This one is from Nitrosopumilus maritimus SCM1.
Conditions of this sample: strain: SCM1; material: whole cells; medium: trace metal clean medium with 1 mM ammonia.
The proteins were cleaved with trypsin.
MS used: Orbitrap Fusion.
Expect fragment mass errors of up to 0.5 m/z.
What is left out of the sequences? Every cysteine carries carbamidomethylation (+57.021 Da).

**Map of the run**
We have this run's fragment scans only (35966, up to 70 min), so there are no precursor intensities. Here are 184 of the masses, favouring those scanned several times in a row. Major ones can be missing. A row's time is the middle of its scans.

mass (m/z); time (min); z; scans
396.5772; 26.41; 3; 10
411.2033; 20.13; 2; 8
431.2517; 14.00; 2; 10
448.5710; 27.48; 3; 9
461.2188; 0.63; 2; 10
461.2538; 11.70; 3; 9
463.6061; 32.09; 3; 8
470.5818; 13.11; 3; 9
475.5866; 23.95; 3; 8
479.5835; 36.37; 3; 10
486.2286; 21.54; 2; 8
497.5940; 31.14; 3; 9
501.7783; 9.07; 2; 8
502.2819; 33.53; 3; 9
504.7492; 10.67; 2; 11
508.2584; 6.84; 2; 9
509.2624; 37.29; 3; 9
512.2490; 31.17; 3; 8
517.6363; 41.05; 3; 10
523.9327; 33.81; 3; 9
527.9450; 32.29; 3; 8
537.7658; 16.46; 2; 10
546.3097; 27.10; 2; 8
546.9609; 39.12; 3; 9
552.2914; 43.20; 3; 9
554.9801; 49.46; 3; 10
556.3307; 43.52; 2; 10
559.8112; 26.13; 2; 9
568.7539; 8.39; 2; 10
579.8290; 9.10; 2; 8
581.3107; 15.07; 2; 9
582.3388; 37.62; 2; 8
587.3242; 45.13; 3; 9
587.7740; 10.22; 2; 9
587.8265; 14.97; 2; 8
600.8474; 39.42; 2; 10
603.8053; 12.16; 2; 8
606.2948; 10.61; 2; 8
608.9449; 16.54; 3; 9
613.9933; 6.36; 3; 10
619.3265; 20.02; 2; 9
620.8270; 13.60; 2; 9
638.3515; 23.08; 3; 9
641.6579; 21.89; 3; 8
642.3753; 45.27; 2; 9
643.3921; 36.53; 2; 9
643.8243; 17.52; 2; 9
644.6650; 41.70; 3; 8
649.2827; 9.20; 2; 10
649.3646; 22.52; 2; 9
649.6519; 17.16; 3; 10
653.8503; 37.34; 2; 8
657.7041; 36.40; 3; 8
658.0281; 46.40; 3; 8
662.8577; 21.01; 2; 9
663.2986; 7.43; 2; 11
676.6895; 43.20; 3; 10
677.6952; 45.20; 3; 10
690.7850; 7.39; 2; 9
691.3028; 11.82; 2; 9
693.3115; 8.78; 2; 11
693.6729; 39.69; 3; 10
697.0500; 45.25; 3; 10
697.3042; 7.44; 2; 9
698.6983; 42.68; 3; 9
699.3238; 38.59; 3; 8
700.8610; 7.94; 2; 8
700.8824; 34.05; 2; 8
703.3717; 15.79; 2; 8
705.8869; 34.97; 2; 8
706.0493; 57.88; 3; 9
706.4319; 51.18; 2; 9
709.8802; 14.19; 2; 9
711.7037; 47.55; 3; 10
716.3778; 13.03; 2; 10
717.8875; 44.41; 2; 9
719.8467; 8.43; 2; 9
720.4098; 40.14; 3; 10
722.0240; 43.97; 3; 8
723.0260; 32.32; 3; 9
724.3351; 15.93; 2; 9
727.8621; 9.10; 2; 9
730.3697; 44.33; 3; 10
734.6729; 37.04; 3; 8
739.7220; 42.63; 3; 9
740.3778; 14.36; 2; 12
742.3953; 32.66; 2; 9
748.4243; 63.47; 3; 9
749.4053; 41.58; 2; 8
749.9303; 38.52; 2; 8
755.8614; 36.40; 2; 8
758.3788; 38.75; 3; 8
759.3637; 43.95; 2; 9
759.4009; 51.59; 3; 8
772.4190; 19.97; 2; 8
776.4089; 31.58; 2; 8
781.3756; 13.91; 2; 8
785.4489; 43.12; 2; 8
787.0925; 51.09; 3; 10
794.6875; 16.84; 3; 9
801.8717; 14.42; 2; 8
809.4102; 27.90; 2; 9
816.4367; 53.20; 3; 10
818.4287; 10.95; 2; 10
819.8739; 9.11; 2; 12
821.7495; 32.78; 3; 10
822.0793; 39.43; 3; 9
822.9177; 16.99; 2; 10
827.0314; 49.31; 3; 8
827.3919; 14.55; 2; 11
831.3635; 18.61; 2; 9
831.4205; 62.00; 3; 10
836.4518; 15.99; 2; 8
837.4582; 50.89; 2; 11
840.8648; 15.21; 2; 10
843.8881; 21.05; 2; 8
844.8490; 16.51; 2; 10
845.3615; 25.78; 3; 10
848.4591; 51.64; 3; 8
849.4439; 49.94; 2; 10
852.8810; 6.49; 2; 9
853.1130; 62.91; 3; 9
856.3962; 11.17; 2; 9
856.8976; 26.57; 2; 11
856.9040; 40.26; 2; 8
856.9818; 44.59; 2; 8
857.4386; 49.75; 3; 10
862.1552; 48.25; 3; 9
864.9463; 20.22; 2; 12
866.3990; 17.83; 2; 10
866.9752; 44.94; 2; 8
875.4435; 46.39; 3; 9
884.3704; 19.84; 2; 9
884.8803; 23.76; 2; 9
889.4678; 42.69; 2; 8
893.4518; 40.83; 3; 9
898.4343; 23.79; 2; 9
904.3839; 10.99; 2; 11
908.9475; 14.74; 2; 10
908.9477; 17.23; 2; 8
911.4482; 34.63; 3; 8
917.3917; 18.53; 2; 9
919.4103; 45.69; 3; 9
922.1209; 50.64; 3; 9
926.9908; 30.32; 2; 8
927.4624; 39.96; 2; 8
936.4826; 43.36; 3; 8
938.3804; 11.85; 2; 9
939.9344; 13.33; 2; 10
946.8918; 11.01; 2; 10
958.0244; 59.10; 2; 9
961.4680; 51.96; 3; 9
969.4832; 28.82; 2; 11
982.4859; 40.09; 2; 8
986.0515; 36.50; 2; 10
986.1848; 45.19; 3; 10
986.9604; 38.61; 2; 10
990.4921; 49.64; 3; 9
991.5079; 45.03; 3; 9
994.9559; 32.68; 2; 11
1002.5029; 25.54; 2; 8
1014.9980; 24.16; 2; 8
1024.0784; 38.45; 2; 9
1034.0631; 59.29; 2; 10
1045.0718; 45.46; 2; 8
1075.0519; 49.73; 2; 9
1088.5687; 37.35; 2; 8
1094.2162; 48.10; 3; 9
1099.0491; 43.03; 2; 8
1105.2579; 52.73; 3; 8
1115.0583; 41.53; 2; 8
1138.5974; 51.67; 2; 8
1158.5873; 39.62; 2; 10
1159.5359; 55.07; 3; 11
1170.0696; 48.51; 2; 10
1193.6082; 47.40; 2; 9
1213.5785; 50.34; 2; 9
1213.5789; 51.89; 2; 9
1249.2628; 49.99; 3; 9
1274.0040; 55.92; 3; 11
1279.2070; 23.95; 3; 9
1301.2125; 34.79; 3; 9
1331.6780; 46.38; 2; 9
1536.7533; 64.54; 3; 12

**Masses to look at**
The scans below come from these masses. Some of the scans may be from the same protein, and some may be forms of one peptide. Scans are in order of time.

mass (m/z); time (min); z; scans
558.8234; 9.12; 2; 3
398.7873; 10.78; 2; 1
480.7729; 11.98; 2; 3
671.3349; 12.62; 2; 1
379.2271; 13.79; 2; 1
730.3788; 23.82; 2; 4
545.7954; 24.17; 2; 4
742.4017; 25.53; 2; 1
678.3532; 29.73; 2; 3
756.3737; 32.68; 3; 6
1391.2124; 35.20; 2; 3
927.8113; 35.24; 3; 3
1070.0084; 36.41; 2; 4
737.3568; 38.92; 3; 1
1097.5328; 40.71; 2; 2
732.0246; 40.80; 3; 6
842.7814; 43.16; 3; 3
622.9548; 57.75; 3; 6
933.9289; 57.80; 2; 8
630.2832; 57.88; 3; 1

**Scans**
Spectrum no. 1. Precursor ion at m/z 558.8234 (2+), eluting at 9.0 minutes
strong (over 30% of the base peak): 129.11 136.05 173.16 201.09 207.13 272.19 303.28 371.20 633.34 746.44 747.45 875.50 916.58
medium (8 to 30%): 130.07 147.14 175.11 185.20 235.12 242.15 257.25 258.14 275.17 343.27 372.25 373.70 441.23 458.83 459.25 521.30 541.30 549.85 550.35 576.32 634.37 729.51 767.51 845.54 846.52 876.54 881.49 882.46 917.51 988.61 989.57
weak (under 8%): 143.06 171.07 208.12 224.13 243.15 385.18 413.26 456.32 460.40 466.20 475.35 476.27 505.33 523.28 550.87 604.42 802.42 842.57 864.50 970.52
Leading candidate: SIAVIGASDKR (confident)
Protein: 4-hydroxybutyrate--CoA ligase [ADP-forming] (Nmar_0206, A9A1Y1)
Assigned peaks: 175.11 y(1); 303.28 y(2); 505.33 y(4); 576.32 y(5); 633.34 y(6); 746.44 y(7); 373.70 y(7)++; 845.54 y(8); 916.58 y(9); 458.83 y(9)++; 201.09 b(2); 272.19 b(3); 371.20 b(4); 541.30 b(6); 466.20 b(5)-H2O; 523.28 b(6)-H2O; 173.16 a(2); 343.27 a(4); 456.32 a(5); 549.85 precursor-H2O++; 372.25 b(4) M+1; 634.37 y(6) M+1; 747.45 y(7) M+1; 846.52 y(8) M+1; 917.51 y(9) M+1

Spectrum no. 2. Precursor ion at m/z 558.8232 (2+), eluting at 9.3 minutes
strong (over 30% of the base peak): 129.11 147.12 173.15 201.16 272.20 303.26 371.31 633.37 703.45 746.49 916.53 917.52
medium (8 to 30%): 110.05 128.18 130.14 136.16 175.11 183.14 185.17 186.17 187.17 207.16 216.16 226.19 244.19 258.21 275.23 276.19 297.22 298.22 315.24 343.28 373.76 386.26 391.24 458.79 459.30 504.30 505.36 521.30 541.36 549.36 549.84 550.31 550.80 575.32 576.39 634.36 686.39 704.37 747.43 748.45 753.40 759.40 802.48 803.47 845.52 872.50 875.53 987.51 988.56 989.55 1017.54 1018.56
The same precursor as scan 1 and at about the same time. Recurring here: that scan's y(4), y(5), y(6), y(7), y(7)++, y(8), y(9) and y(9)++.
Leading candidate: SIAVIGASDKR (confident)
Protein: 4-hydroxybutyrate--CoA ligase [ADP-forming] (Nmar_0206, A9A1Y1)
Assigned peaks: 175.11 y(1); 303.26 y(2); 505.36 y(4); 576.39 y(5); 633.37 y(6); 746.49 y(7); 373.76 y(7)++; 845.52 y(8); 916.53 y(9); 458.79 y(9)++; 201.16 b(2); 272.20 b(3); 371.31 b(4); 541.36 b(6); 183.14 b(2)-H2O; 173.15 a(2); 244.19 a(3); 343.28 a(4); 549.84 precursor-H2O++; 634.36 y(6) M+1; 747.43 y(7) M+1; 917.52 y(9) M+1

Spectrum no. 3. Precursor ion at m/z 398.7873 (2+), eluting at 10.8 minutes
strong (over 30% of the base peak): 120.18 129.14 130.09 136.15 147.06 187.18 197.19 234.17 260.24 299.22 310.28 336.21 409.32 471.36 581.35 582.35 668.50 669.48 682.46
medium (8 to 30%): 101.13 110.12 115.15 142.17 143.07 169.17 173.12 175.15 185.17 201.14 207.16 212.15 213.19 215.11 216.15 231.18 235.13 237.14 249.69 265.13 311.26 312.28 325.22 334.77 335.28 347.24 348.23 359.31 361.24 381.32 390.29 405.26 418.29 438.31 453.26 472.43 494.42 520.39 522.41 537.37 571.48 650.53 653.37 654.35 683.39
Leading candidate: KPVLVLK (confident)
Protein: 4-hydroxybutyrate--CoA ligase [ADP-forming] (Nmar_0206, A9A1Y1)
Assigned peaks: 147.06 y(1); 260.24 y(2); 359.31 y(3); 571.48 y(5); 668.50 y(6); 325.22 b(3); 438.31 b(4); 537.37 b(5); 650.53 b(6); 129.14 y(1)-H2O; 520.39 b(5)-NH3; 101.13 a(1); 669.48 y(6) M+1

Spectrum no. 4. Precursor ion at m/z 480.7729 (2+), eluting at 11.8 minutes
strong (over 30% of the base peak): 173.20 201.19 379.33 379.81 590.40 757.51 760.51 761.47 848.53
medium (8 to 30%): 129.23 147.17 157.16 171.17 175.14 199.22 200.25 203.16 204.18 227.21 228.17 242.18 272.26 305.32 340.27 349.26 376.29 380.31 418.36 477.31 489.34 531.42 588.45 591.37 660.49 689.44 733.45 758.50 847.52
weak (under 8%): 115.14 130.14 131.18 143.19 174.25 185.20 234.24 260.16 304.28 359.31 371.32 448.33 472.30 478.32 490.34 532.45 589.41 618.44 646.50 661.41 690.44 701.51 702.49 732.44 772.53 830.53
Relative to scan 2, the neutral mass is about 156.10 Da lighter. The peaks in common include that scan's b(2), b(3) and b(4). Shifted by that mass: that scan's y(2) to 147.17 (y(1) here), y(4) to 349.26 (y(3) here), y(6) to 477.31 (y(5) here), y(7) to 590.40 (y(6) here), y(8) to 689.44 (y(7) here).
Leading candidate: SIAVIGASDK (confident)
Protein: 4-hydroxybutyrate--CoA ligase [ADP-forming] (Nmar_0206, A9A1Y1)
Assigned peaks: 147.17 y(1); 349.26 y(3); 477.31 y(5); 590.40 y(6); 689.44 y(7); 760.51 y(8); 201.19 b(2); 272.26 b(3); 371.32 b(4); 129.23 y(1)-H2O; 173.20 a(2); 478.32 y(5) M+1; 591.37 y(6) M+1; 690.44 y(7) M+1

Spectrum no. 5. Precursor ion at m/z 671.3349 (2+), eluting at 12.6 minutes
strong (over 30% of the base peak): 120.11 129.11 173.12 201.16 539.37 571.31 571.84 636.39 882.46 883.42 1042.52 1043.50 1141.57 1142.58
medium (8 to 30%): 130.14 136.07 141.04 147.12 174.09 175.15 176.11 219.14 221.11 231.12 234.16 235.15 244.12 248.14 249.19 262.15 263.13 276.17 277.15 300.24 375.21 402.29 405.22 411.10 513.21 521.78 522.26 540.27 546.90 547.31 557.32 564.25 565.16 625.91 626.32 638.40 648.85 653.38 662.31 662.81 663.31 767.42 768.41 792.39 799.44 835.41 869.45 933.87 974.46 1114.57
Leading candidate: TVVCDEVHNLR (confident)
Protein: SNF2-related protein (Nmar_0726, A9A4D3)
Assigned peaks: 175.15 y(1); 402.29 y(3); 539.37 y(4); 638.40 y(5); 767.42 y(6); 882.46 y(7); 1042.52 y(8); 521.78 y(8)++; 1141.57 y(9); 571.31 y(9)++; 201.16 b(2); 300.24 b(3); 557.32 b(5)-H2O; 173.12 a(2); 547.31 a(5); 662.31 precursor-H2O++; 540.27 y(4) M+1; 768.41 y(6) M+1; 1043.50 y(8) M+1; 1142.58 y(9) M+1

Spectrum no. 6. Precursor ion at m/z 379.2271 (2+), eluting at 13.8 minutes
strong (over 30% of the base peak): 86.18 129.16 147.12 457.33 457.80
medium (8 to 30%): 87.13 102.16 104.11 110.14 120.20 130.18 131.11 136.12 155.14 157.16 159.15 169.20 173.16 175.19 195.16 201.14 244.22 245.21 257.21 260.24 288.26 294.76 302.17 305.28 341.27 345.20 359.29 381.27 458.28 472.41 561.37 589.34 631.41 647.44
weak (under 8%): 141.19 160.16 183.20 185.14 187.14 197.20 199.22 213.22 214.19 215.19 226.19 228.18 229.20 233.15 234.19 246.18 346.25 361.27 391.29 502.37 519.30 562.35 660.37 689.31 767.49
Leading candidate: SVLDVPK (probable)
Protein: 4-hydroxybutyrate--CoA ligase [ADP-forming] (Nmar_0206, A9A1Y1)
Assigned peaks: 147.12 y(1); 244.22 y(2); 187.14 b(2); 129.16 y(1)-H2O; 226.19 y(2)-H2O; 169.20 b(2)-H2O; 159.15 a(2); 86.18 imm. L/I

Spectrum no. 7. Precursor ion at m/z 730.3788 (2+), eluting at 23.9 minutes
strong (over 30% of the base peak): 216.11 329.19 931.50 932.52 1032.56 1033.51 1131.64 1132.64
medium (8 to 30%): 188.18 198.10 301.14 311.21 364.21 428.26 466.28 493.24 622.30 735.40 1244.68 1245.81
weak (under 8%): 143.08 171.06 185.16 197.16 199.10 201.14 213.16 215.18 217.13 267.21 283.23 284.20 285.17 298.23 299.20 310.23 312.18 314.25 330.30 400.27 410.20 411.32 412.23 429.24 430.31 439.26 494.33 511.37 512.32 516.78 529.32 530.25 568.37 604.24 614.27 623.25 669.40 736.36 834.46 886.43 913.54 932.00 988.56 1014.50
Leading candidate: NTLVTPVLEECGK (confident)
Protein: 4-hydroxybutyrate--CoA ligase [ADP-forming] (Nmar_0206, A9A1Y1)
Assigned peaks: 364.21 y(3); 493.24 y(4); 622.30 y(5); 735.40 y(6); 834.46 y(7); 931.50 y(8); 466.28 y(8)++; 1032.56 y(9); 516.78 y(9)++; 1131.64 y(10); 1244.68 y(11); 216.11 b(2); 329.19 b(3); 428.26 b(4); 529.32 b(5); 604.24 y(5)-H2O; 913.54 y(8)-H2O; 1014.50 y(9)-H2O; 198.10 b(2)-H2O; 311.21 b(3)-H2O; 410.20 b(4)-H2O; 511.37 b(5)-H2O; 512.32 b(5)-NH3; 188.18 a(2); 301.14 a(3); 400.27 a(4); 429.24 b(4) M+1; 494.33 y(4) M+1; 530.25 b(5) M+1; 623.25 y(5) M+1; 736.36 y(6) M+1; 1033.51 y(9) M+1; 1132.64 y(10) M+1; 1245.81 y(11) M+1

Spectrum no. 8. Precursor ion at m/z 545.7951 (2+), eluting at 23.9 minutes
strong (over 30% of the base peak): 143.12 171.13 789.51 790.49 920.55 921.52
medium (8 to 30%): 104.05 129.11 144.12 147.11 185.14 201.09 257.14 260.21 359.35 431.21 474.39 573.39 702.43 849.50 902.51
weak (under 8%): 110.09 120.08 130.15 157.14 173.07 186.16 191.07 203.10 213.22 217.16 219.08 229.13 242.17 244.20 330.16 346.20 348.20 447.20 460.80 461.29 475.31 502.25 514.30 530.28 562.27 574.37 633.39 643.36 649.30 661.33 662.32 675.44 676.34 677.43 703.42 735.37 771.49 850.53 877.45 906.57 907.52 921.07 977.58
Leading candidate: AVMSEVDVLK (confident)
Protein: 4-hydroxybutyrate--CoA ligase [ADP-forming] (Nmar_0206, A9A1Y1)
Assigned peaks: 147.11 y(1); 260.21 y(2); 359.35 y(3); 474.39 y(4); 573.39 y(5); 702.43 y(6); 789.51 y(7); 920.55 y(8); 460.80 y(8)++; 171.13 b(2); 129.11 y(1)-H2O; 242.17 y(2)-H2O; 771.49 y(7)-H2O; 902.51 y(8)-H2O; 143.12 a(2); 104.05 imm. M; 574.37 y(5) M+1; 703.42 y(6) M+1; 790.49 y(7) M+1

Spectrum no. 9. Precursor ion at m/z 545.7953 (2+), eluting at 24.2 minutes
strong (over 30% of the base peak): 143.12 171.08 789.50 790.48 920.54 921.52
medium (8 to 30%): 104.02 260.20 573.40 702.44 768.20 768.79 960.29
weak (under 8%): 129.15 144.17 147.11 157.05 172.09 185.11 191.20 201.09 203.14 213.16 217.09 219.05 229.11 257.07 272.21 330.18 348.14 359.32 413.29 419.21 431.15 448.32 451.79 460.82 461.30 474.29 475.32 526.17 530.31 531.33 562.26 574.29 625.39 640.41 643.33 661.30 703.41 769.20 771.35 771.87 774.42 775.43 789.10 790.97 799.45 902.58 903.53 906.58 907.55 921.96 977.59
Same precursor as scan 8 and at about the same time. The peaks in common include that scan's y(2), y(3), y(4), y(5), y(6), y(7), y(8) and y(8)++.
Leading candidate: AVMSEVDVLK (confident)
Protein: 4-hydroxybutyrate--CoA ligase [ADP-forming] (Nmar_0206, A9A1Y1)
Assigned peaks: 147.11 y(1); 260.20 y(2); 359.32 y(3); 474.29 y(4); 573.40 y(5); 702.44 y(6); 789.50 y(7); 920.54 y(8); 460.82 y(8)++; 171.08 b(2); 129.15 y(1)-H2O; 902.58 y(8)-H2O; 143.12 a(2); 104.02 imm. M; 475.32 y(4) M+1; 574.29 y(5) M+1; 703.41 y(6) M+1; 790.48 y(7) M+1; 921.52 y(8) M+1

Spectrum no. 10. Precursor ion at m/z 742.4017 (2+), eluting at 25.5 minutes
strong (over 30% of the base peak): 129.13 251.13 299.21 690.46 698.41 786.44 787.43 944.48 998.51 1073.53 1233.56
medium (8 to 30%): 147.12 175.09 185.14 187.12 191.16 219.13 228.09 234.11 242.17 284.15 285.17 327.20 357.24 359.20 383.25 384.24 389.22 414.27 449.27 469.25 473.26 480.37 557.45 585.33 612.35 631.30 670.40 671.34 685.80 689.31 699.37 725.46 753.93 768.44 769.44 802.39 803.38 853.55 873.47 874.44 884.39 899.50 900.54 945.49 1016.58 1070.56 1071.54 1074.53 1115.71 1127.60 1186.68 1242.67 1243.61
Leading candidate: KIDEVIPPWGSSR (confident)
Protein: 4-hydroxybutyrate--CoA ligase [ADP-forming] (Nmar_0206, A9A1Y1)
Assigned peaks: 175.09 y(1); 689.31 y(6); 786.44 y(7); 899.50 y(8); 998.51 y(9); 1127.60 y(10); 1242.67 y(11); 242.17 b(2); 357.24 b(3); 585.33 b(5); 698.41 b(6); 389.22 y(4)-NH3; 671.34 y(6)-H2O; 469.25 b(4)-NH3; 670.40 a(6); 699.37 b(6) M+1; 900.54 y(8) M+1; 1243.61 y(11) M+1

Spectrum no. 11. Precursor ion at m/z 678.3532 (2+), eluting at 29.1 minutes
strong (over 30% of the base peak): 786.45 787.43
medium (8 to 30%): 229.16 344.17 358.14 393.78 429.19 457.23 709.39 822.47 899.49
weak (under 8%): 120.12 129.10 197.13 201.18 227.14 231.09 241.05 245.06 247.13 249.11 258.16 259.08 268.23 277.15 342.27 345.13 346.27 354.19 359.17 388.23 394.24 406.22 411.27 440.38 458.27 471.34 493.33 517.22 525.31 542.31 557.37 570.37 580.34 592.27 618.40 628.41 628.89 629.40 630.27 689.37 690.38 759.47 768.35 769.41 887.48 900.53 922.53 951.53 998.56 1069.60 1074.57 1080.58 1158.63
Compared with scan 10, this peptide measures about 128.10 Da lighter. Recurring here: that scan's y(6), y(7), y(8) and y(9). Shifted by that mass: scan 10's b(3) to 229.16 (b(2) here), b(5) to 457.23 (b(4) here), b(6) to 570.37 (b(5) here).
Leading candidate: IDEVIPPWGSSR (confident)
Protein: 4-hydroxybutyrate--CoA ligase [ADP-forming] (Nmar_0206, A9A1Y1)
Assigned peaks: 406.22 y(4); 592.27 y(5); 689.37 y(6); 786.45 y(7); 393.78 y(7)++; 899.49 y(8); 998.56 y(9); 229.16 b(2); 358.14 b(3); 457.23 b(4); 570.37 b(5); 245.06 y(2)-NH3; 388.23 y(4)-H2O; 768.35 y(7)-H2O; 769.41 y(7)-NH3; 201.18 a(2); 429.19 a(4); 542.31 a(5); 922.53 a(8); 359.17 b(3) M+1; 458.27 b(4) M+1; 787.43 y(7) M+1; 900.53 y(8) M+1

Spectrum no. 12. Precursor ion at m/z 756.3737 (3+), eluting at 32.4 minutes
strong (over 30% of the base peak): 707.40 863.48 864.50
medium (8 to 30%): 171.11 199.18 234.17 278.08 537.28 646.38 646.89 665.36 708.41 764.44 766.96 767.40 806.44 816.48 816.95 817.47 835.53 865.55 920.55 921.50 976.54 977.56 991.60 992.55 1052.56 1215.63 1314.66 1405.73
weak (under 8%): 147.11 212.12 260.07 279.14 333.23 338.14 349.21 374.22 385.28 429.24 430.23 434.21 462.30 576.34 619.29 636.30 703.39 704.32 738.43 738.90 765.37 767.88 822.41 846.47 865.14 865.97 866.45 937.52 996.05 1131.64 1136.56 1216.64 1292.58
Leading candidate: KYNMQVVGPNCLGVMNLDSK (confident)
Protein: 4-hydroxybutyrate--CoA ligase [ADP-forming] (Nmar_0206, A9A1Y1)
Assigned peaks: 147.11 y(1); 234.17 y(2); 349.21 y(3); 462.30 y(4); 576.34 y(5); 707.40 y(6); 806.44 y(7); 976.54 y(9); 1136.56 y(10); 865.97 y(16)++; 537.28 b(4); 665.36 b(5); 333.23 b(5)++; 764.44 b(6); 920.55 b(8); 1131.64 b(10); 646.38 b(11)++; 835.53 a(7); 863.48 y(8) or b(7); 708.41 y(6) M+1; 765.37 b(6) M+1; 977.56 y(9) M+1

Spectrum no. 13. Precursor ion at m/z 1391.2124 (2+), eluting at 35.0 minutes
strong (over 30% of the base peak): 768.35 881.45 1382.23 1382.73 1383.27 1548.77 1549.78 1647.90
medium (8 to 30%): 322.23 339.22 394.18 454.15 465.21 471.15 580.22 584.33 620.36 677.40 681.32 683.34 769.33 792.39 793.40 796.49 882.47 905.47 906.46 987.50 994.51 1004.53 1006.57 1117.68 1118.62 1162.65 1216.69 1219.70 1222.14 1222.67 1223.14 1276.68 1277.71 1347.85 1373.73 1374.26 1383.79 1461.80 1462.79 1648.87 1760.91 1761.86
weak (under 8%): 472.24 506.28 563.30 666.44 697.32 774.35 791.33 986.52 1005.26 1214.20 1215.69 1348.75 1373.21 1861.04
Leading candidate: QPLPSNGDLVIVSNAGGPAIISTDACSK (confident)
Protein: 4-hydroxybutyrate--CoA ligase [ADP-forming] (Nmar_0206, A9A1Y1)
Assigned peaks: 394.18 y(3); 465.21 y(4); 580.22 y(5); 681.32 y(6); 768.35 y(7); 881.45 y(8); 994.51 y(9); 1162.65 y(11); 1219.70 y(12); 1276.68 y(13); 1347.85 y(14); 1461.80 y(15); 1548.77 y(16); 1647.90 y(17); 1760.91 y(18); 1222.14 y(25)++; 339.22 b(3); 563.30 y(5)-NH3; 322.23 b(3)-NH3; 506.28 b(5)-NH3; 620.36 b(6)-NH3; 677.40 b(7)-NH3; 791.33 b(8)-H2O; 792.39 b(8)-NH3; 905.47 b(9)-NH3; 1004.53 b(10)-NH3; 1117.68 b(11)-NH3; 1215.69 b(12)-H2O; 1216.69 b(12)-NH3; 666.44 a(7); 1382.23 precursor-H2O++; 769.33 y(7) M+1; 793.40 b(8)-NH3 M+1; 882.47 y(8) M+1; 906.46 b(9)-NH3 M+1; 1118.62 b(11)-NH3 M+1; 1277.71 y(13) M+1; 1348.75 y(14) M+1; 1462.79 y(15) M+1; 1549.78 y(16) M+1; 1648.87 y(17) M+1; 1761.86 y(18) M+1

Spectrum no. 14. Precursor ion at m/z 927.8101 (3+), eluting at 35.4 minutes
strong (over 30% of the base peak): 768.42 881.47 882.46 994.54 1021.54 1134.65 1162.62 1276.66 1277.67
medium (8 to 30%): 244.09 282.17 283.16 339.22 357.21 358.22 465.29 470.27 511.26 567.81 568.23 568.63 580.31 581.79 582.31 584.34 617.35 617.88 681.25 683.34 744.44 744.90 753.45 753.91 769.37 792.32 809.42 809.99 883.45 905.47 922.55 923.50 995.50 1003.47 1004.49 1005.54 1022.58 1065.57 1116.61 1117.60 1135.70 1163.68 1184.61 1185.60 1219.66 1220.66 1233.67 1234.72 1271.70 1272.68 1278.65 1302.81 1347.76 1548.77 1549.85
The same neutral mass as scan 13, at another charge and at about the same time. The peaks in common include scan 13's y(7), y(8), y(9), y(11), y(12), y(13), y(14) and y(16).
Leading candidate: QPLPSNGDLVIVSNAGGPAIISTDACSK (confident)
Protein: 4-hydroxybutyrate--CoA ligase [ADP-forming] (Nmar_0206, A9A1Y1)
Assigned peaks: 465.29 y(4); 580.31 y(5); 681.25 y(6); 768.42 y(7); 881.47 y(8); 994.54 y(9); 1065.57 y(10); 1162.62 y(11); 1219.66 y(12); 1276.66 y(13); 1347.76 y(14); 1548.77 y(16); 339.22 b(3); 809.42 b(8); 922.55 b(9); 1021.54 b(10); 1134.65 b(11); 1233.67 b(12); 753.45 b(15)++; 905.47 b(9)-NH3; 1116.61 b(11)-H2O; 1117.60 b(11)-NH3; 1302.81 b(13)-H2O; 744.44 b(15)-H2O++; 769.37 y(7) M+1; 882.46 y(8) M+1; 923.50 b(9) M+1; 995.50 y(9) M+1; 1022.58 b(10) M+1; 1135.70 b(11) M+1; 1163.68 y(11) M+1; 1220.66 y(12) M+1; 1277.67 y(13) M+1; 1549.85 y(16) M+1

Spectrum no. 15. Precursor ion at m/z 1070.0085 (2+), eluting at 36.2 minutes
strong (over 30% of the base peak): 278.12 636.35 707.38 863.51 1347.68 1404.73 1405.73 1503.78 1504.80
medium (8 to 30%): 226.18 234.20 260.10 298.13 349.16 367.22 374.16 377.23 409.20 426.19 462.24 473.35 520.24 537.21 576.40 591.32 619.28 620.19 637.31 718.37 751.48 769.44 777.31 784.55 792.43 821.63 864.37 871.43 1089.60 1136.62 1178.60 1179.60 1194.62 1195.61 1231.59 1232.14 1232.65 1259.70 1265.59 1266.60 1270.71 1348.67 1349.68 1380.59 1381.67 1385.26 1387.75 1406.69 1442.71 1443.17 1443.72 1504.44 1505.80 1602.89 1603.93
Relative to scan 12, the neutral mass is about 128.10 Da lighter. Recurring here: scan 12's y(2), y(3), y(4), y(5), y(6) and y(10). Moved by the same mass: that scan's b(4) to 409.20 (b(3) here), b(5) to 537.21 (b(4) here), b(6) to 636.35 (b(5) here), b(8) to 792.43 (b(7) here).
Leading candidate: YNMQVVGPNCLGVMNLDSK (confident)
Protein: 4-hydroxybutyrate--CoA ligase [ADP-forming] (Nmar_0206, A9A1Y1)
Assigned peaks: 234.20 y(2); 349.16 y(3); 462.24 y(4); 576.40 y(5); 707.38 y(6); 863.51 y(8); 1136.62 y(10); 1347.68 y(12); 1404.73 y(13); 1503.78 y(14); 1602.89 y(15); 278.12 b(2); 409.20 b(3); 537.21 b(4); 636.35 b(5); 792.43 b(7); 260.10 b(2)-H2O; 520.24 b(4)-NH3; 619.28 b(5)-NH3; 718.37 b(6)-NH3; 871.43 b(8)-H2O; 637.31 b(5) M+1; 864.37 y(8) M+1; 1348.67 y(12) M+1; 1405.73 y(13) M+1; 1603.93 y(15) M+1

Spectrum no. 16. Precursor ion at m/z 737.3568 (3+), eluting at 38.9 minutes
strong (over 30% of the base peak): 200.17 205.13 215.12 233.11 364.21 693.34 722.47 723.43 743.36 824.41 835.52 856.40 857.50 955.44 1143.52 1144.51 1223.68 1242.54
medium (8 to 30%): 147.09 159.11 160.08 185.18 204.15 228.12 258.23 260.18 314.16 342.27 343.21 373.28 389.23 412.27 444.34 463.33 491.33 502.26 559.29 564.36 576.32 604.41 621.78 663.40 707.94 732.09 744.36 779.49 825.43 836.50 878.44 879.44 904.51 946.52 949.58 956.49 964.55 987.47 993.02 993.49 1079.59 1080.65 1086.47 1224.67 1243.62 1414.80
Leading candidate: AAM[Oxidation]SHTGALMGSDEIYDALLK (confident)
Protein: 4-hydroxybutyrate--CoA ligase [ADP-forming] (Nmar_0206, A9A1Y1)
Assigned peaks: 147.09 y(1); 260.18 y(2); 373.28 y(3); 444.34 y(4); 559.29 y(5); 722.47 y(6); 835.52 y(7); 964.55 y(8); 1079.59 y(9); 1223.68 y(11); 743.36 b(8); 856.40 b(9); 987.47 b(10); 946.52 y(8)-H2O; 723.43 y(6) M+1; 744.36 b(8) M+1; 836.50 y(7) M+1; 857.50 b(9) M+1; 1224.67 y(11) M+1

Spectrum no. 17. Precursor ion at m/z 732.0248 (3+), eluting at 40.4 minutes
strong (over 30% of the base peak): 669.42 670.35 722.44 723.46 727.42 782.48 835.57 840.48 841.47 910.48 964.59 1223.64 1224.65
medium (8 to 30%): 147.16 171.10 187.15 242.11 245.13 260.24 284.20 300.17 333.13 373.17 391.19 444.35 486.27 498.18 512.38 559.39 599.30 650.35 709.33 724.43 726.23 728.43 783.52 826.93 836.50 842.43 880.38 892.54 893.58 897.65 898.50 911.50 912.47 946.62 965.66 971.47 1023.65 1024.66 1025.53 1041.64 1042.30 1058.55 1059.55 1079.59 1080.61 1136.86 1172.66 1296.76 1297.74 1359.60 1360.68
Compared with scan 16, the neutral mass is about 16.00 Da lighter. Recurring here: that scan's y(3), y(4), y(5), y(6), y(7), y(8), y(9) and y(11). Shifted by that mass: that scan's b(8) to 727.42, b(9) to 840.48, b(10) to 971.47.
Leading candidate: AAMSHTGALMGSDEIYDALLK (confident)
Protein: 4-hydroxybutyrate--CoA ligase [ADP-forming] (Nmar_0206, A9A1Y1)
Assigned peaks: 147.16 y(1); 260.24 y(2); 373.17 y(3); 187.15 y(3)++; 444.35 y(4); 559.39 y(5); 722.44 y(6); 835.57 y(7); 964.59 y(8); 1079.59 y(9); 1223.64 y(11); 498.18 b(5); 599.30 b(6); 300.17 b(6)++; 727.42 b(8); 840.48 b(9); 971.47 b(10); 486.27 b(10)++; 1359.60 b(14); 1024.66 b(20)++; 946.62 y(8)-H2O; 709.33 b(8)-H2O; 726.23 precursor-H2O+++; 723.46 y(6) M+1; 728.43 b(8) M+1; 836.50 y(7) M+1; 841.47 b(9) M+1; 965.66 y(8) M+1; 1080.61 y(9) M+1; 1360.68 b(14) M+1

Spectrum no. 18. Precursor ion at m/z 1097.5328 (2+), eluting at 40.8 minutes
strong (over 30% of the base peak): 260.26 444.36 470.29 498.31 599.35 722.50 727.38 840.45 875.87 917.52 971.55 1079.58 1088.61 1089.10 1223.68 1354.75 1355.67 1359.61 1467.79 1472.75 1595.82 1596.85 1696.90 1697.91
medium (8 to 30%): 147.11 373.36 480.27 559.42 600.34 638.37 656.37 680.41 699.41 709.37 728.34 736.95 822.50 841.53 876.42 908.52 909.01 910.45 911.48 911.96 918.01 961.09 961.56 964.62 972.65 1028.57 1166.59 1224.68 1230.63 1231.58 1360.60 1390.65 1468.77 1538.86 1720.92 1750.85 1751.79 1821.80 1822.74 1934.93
The same neutral mass as scan 17, in a different charge state and at about the same time. The peaks in common include that scan's y(2), y(3), y(4), y(5), y(6), y(8), y(9) and y(11).
Leading candidate: AAMSHTGALMGSDEIYDALLK (confident)
Protein: 4-hydroxybutyrate--CoA ligase [ADP-forming] (Nmar_0206, A9A1Y1)
Assigned peaks: 147.11 y(1); 260.26 y(2); 373.36 y(3); 444.36 y(4); 559.42 y(5); 722.50 y(6); 964.62 y(8); 1079.58 y(9); 1166.59 y(10); 1223.68 y(11); 1354.75 y(12); 1467.79 y(13); 1538.86 y(14); 1595.82 y(15); 1696.90 y(16); 917.52 y(17)++; 961.09 y(18)++; 498.31 b(5); 599.35 b(6); 656.37 b(7); 727.38 b(8); 840.45 b(9); 971.55 b(10); 1028.57 b(11); 1230.63 b(13); 1359.61 b(14); 680.41 b(14)++; 1472.75 b(15); 736.95 b(15)++; 1750.85 b(17); 875.87 b(17)++; 1821.80 b(18); 911.48 b(18)++; 1934.93 b(19); 908.52 y(17)-H2O++; 480.27 b(5)-H2O; 638.37 b(7)-H2O; 709.37 b(8)-H2O; 822.50 b(9)-H2O; 470.29 a(5); 699.41 a(8); 1088.61 precursor-H2O++; 600.34 b(6) M+1; 728.34 b(8) M+1; 841.53 b(9) M+1; 972.65 b(10) M+1; 1224.68 y(11) M+1; 1231.58 b(13) M+1; 1355.67 y(12) M+1; 1360.60 b(14) M+1; 1468.77 y(13) M+1; 1596.85 y(15) M+1; 1697.91 y(16) M+1; 1751.79 b(17) M+1; 1822.74 b(18) M+1

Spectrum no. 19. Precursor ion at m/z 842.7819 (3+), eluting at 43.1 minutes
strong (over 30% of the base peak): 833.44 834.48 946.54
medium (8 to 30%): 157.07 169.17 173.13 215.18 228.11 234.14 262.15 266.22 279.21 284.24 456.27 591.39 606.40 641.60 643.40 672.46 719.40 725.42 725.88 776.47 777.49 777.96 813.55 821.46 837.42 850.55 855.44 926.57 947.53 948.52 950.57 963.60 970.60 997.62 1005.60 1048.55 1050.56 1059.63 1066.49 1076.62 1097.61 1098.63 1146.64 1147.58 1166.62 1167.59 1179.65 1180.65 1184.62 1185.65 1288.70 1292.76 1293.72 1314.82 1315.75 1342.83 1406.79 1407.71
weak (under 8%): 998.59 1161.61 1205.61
Leading candidate: LLHESLQEFSPVSIIGGQSDTLR (confident)
Protein: SNF2-related protein (Nmar_0726, A9A4D3)
Assigned peaks: 591.39 y(5); 719.40 y(6); 776.47 y(7); 833.44 y(8); 946.54 y(9); 1059.63 y(10); 1146.64 y(11); 1342.83 y(13); 821.46 b(7); 950.57 b(8); 1097.61 b(9); 1184.62 b(10); 641.60 b(11)++; 1166.62 b(10)-H2O; 725.42 b(13)-H2O++; 1167.59 b(10)-NH3 or b(22)-H2O++; 834.48 y(8) M+1; 947.53 y(9) M+1; 1098.63 b(9) M+1; 1147.58 y(11) M+1; 1185.65 b(10) M+1

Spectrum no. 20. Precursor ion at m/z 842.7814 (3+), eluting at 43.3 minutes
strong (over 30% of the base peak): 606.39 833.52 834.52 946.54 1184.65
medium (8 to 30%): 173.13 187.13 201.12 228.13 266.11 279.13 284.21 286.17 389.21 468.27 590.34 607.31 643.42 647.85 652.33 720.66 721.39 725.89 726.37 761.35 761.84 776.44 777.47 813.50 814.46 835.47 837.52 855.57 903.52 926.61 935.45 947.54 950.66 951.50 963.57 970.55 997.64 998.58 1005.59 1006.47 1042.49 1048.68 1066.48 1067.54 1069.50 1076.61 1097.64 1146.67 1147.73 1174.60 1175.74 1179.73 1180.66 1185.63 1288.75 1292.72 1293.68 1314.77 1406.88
Same precursor as scan 19 and at about the same time. Shared peaks include that scan's b(8), b(9), b(10), y(7), y(8), y(9) and y(11).
Leading candidate: LLHESLQEFSPVSIIGGQSDTLR (probable)
Protein: SNF2-related protein (Nmar_0726, A9A4D3)
Assigned peaks: 389.21 y(3); 776.44 y(7); 833.52 y(8); 946.54 y(9); 1146.67 y(11); 950.66 b(8); 1097.64 b(9); 1184.65 b(10); 1069.50 b(20)++; 834.52 y(8) M+1; 947.54 y(9) M+1; 1185.63 b(10) M+1

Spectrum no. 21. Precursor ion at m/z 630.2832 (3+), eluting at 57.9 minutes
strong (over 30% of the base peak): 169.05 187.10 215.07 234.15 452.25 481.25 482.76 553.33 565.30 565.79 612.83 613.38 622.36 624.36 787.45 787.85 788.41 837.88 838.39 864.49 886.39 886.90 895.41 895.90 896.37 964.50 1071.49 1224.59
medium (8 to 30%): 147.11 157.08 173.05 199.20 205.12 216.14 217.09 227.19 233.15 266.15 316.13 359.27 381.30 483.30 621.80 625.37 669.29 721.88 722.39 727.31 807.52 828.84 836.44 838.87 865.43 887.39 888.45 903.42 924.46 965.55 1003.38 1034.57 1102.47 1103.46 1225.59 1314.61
Leading candidate: VDTMEELFDYATAFSK plus a sodium ion in place of a proton (+21.982 Da), site not determined (probable)
Protein: 4-hydroxybutyrate--CoA ligase [ADP-forming] (Nmar_0206, A9A1Y1)
Assigned peaks: 147.11 y(1); 234.15 y(2); 381.30 y(3); 452.25 y(4); 553.33 y(5); 624.36 y(6); 787.45 y(7); 924.46 y(8); 1071.49 y(9); 721.88 y(12)++; 787.85 y(13)++; 837.88 y(14)++; 895.41 y(15)++; 215.07 b(2); 316.13 b(3); 483.30 b(8)++; 1102.47 b(9); 187.10 a(2); 828.84 b(14)++ or y(14)-H2O++; 625.37 y(6) M+1; 1103.46 b(9) M+1

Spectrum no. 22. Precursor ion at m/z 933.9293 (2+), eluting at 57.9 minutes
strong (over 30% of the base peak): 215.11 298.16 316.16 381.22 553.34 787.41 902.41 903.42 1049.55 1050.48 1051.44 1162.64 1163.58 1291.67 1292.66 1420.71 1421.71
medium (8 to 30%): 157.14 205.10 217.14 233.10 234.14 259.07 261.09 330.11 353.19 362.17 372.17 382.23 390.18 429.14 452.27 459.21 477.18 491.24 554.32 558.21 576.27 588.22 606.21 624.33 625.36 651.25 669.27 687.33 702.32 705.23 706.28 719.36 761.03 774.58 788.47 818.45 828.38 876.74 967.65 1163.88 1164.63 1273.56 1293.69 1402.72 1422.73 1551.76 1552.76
Relative to scan 21, the neutral mass is about 21.98 Da lighter. Shared peaks include scan 21's b(2), b(3), y(2), y(3), y(4), y(5), y(6) and y(7). Moved by the same mass: that scan's y(8) to 902.41, y(9) to 1049.55.
Leading candidate: VDTMEELFDYATAFSK (confident)
Protein: 4-hydroxybutyrate--CoA ligase [ADP-forming] (Nmar_0206, A9A1Y1)
Assigned peaks: 234.14 y(2); 381.22 y(3); 452.27 y(4); 553.34 y(5); 624.33 y(6); 787.41 y(7); 902.41 y(8); 1049.55 y(9); 1162.64 y(10); 1291.67 y(11); 1420.71 y(12); 1551.76 y(13); 215.11 b(2); 316.16 b(3); 576.27 b(5); 705.23 b(6); 818.45 b(7); 217.14 y(2)-NH3; 1402.72 y(12)-H2O; 298.16 b(3)-H2O; 429.14 b(4)-H2O; 558.21 b(5)-H2O; 687.33 b(6)-H2O; 554.32 y(5) M+1; 625.36 y(6) M+1; 706.28 b(6) M+1; 788.47 y(7) M+1; 1050.48 y(9) M+1; 1163.58 y(10) M+1; 1292.66 y(11) M+1; 1421.71 y(12) M+1; 1552.76 y(13) M+1

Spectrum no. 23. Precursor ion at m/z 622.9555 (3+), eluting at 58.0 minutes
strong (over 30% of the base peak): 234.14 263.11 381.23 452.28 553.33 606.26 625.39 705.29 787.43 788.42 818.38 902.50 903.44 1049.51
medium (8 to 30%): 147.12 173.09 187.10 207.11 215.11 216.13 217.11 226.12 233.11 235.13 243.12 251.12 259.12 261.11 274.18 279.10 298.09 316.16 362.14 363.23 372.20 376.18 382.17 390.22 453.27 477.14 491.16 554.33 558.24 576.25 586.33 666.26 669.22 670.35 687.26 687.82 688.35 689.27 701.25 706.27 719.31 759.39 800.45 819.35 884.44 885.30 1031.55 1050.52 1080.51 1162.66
Same neutral mass as scan 22, in a different charge state and at about the same time. Recurring here: that scan's y(2), y(3), y(4), y(5), y(7), y(8), y(9) and y(10).
Leading candidate: VDTMEELFDYATAFSK (confident)
Protein: 4-hydroxybutyrate--CoA ligase [ADP-forming] (Nmar_0206, A9A1Y1)
Assigned peaks: 147.12 y(1); 234.14 y(2); 381.23 y(3); 452.28 y(4); 553.33 y(5); 787.43 y(7); 902.50 y(8); 1049.51 y(9); 1162.66 y(10); 215.11 b(2); 316.16 b(3); 576.25 b(5); 705.29 b(6); 818.38 b(7); 1080.51 b(9); 1031.55 y(9)-H2O; 298.09 b(3)-H2O; 558.24 b(5)-H2O; 687.26 b(6)-H2O; 800.45 b(7)-H2O; 187.10 a(2); 884.44 y(15)++ or y(8)-H2O; 382.17 y(3) M+1; 453.27 y(4) M+1; 554.33 y(5) M+1; 706.27 b(6) M+1; 788.42 y(7) M+1; 819.35 b(7) M+1; 903.44 y(8) M+1; 1050.52 y(9) M+1

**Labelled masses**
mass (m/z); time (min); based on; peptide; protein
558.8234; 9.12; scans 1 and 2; SIAVIGASDKR; Nmar_0206
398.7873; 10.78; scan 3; KPVLVLK; Nmar_0206
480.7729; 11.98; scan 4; SIAVIGASDK; Nmar_0206
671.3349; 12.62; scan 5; TVVCDEVHNLR; SNF2-related protein (A9A4D3)
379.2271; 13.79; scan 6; SVLDVPK; Nmar_0206
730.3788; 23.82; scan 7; NTLVTPVLEECGK; Nmar_0206
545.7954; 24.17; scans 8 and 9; AVMSEVDVLK; Nmar_0206
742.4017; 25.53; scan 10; KIDEVIPPWGSSR; Nmar_0206
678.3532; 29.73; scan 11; IDEVIPPWGSSR; Nmar_0206
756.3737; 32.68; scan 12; KYNMQVVGPNCLGVMNLDSK; Nmar_0206
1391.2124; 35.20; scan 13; QPLPSNGDLVIVSNAGGPAIISTDACSK; Nmar_0206
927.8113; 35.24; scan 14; QPLPSNGDLVIVSNAGGPAIISTDACSK; Nmar_0206
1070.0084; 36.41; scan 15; YNMQVVGPNCLGVMNLDSK; Nmar_0206
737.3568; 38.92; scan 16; AAM[Oxidation]SHTGALMGSDEIYDALLK; Nmar_0206
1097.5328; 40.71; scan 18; AAMSHTGALMGSDEIYDALLK; Nmar_0206
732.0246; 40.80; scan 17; AAMSHTGALMGSDEIYDALLK; Nmar_0206
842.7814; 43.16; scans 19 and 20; LLHESLQEFSPVSIIGGQSDTLR; SNF2-related protein (A9A4D3)
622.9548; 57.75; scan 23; VDTMEELFDYATAFSK; Nmar_0206
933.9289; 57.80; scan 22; VDTMEELFDYATAFSK; Nmar_0206
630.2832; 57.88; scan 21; VDTMEELFDYATAFSK with a sodium ion in place of a proton (+21.982 Da) (unlocalised); Nmar_0206

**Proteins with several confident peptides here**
- Scans 1, 2, 3, 4, 6, 7, 8, 9, 10, 11, 12, 13, 14, 15, 16, 17, 18, 21, 22 and 23: 13 peptides of 4-hydroxybutyrate--CoA ligase [ADP-forming] (Nmar_0206, A9A1Y1). These scans cover residues 11-21, 58-64, 75-87, 120-139, 190-199, 236-242, 252-272, 279-322 and 336-348 of its 698 residues.
- Scans 5, 19 and 20: 2 peptides of SNF2-related protein (Nmar_0726, A9A4D3). These scans cover residues 234-244 and 433-455 of its 574 residues.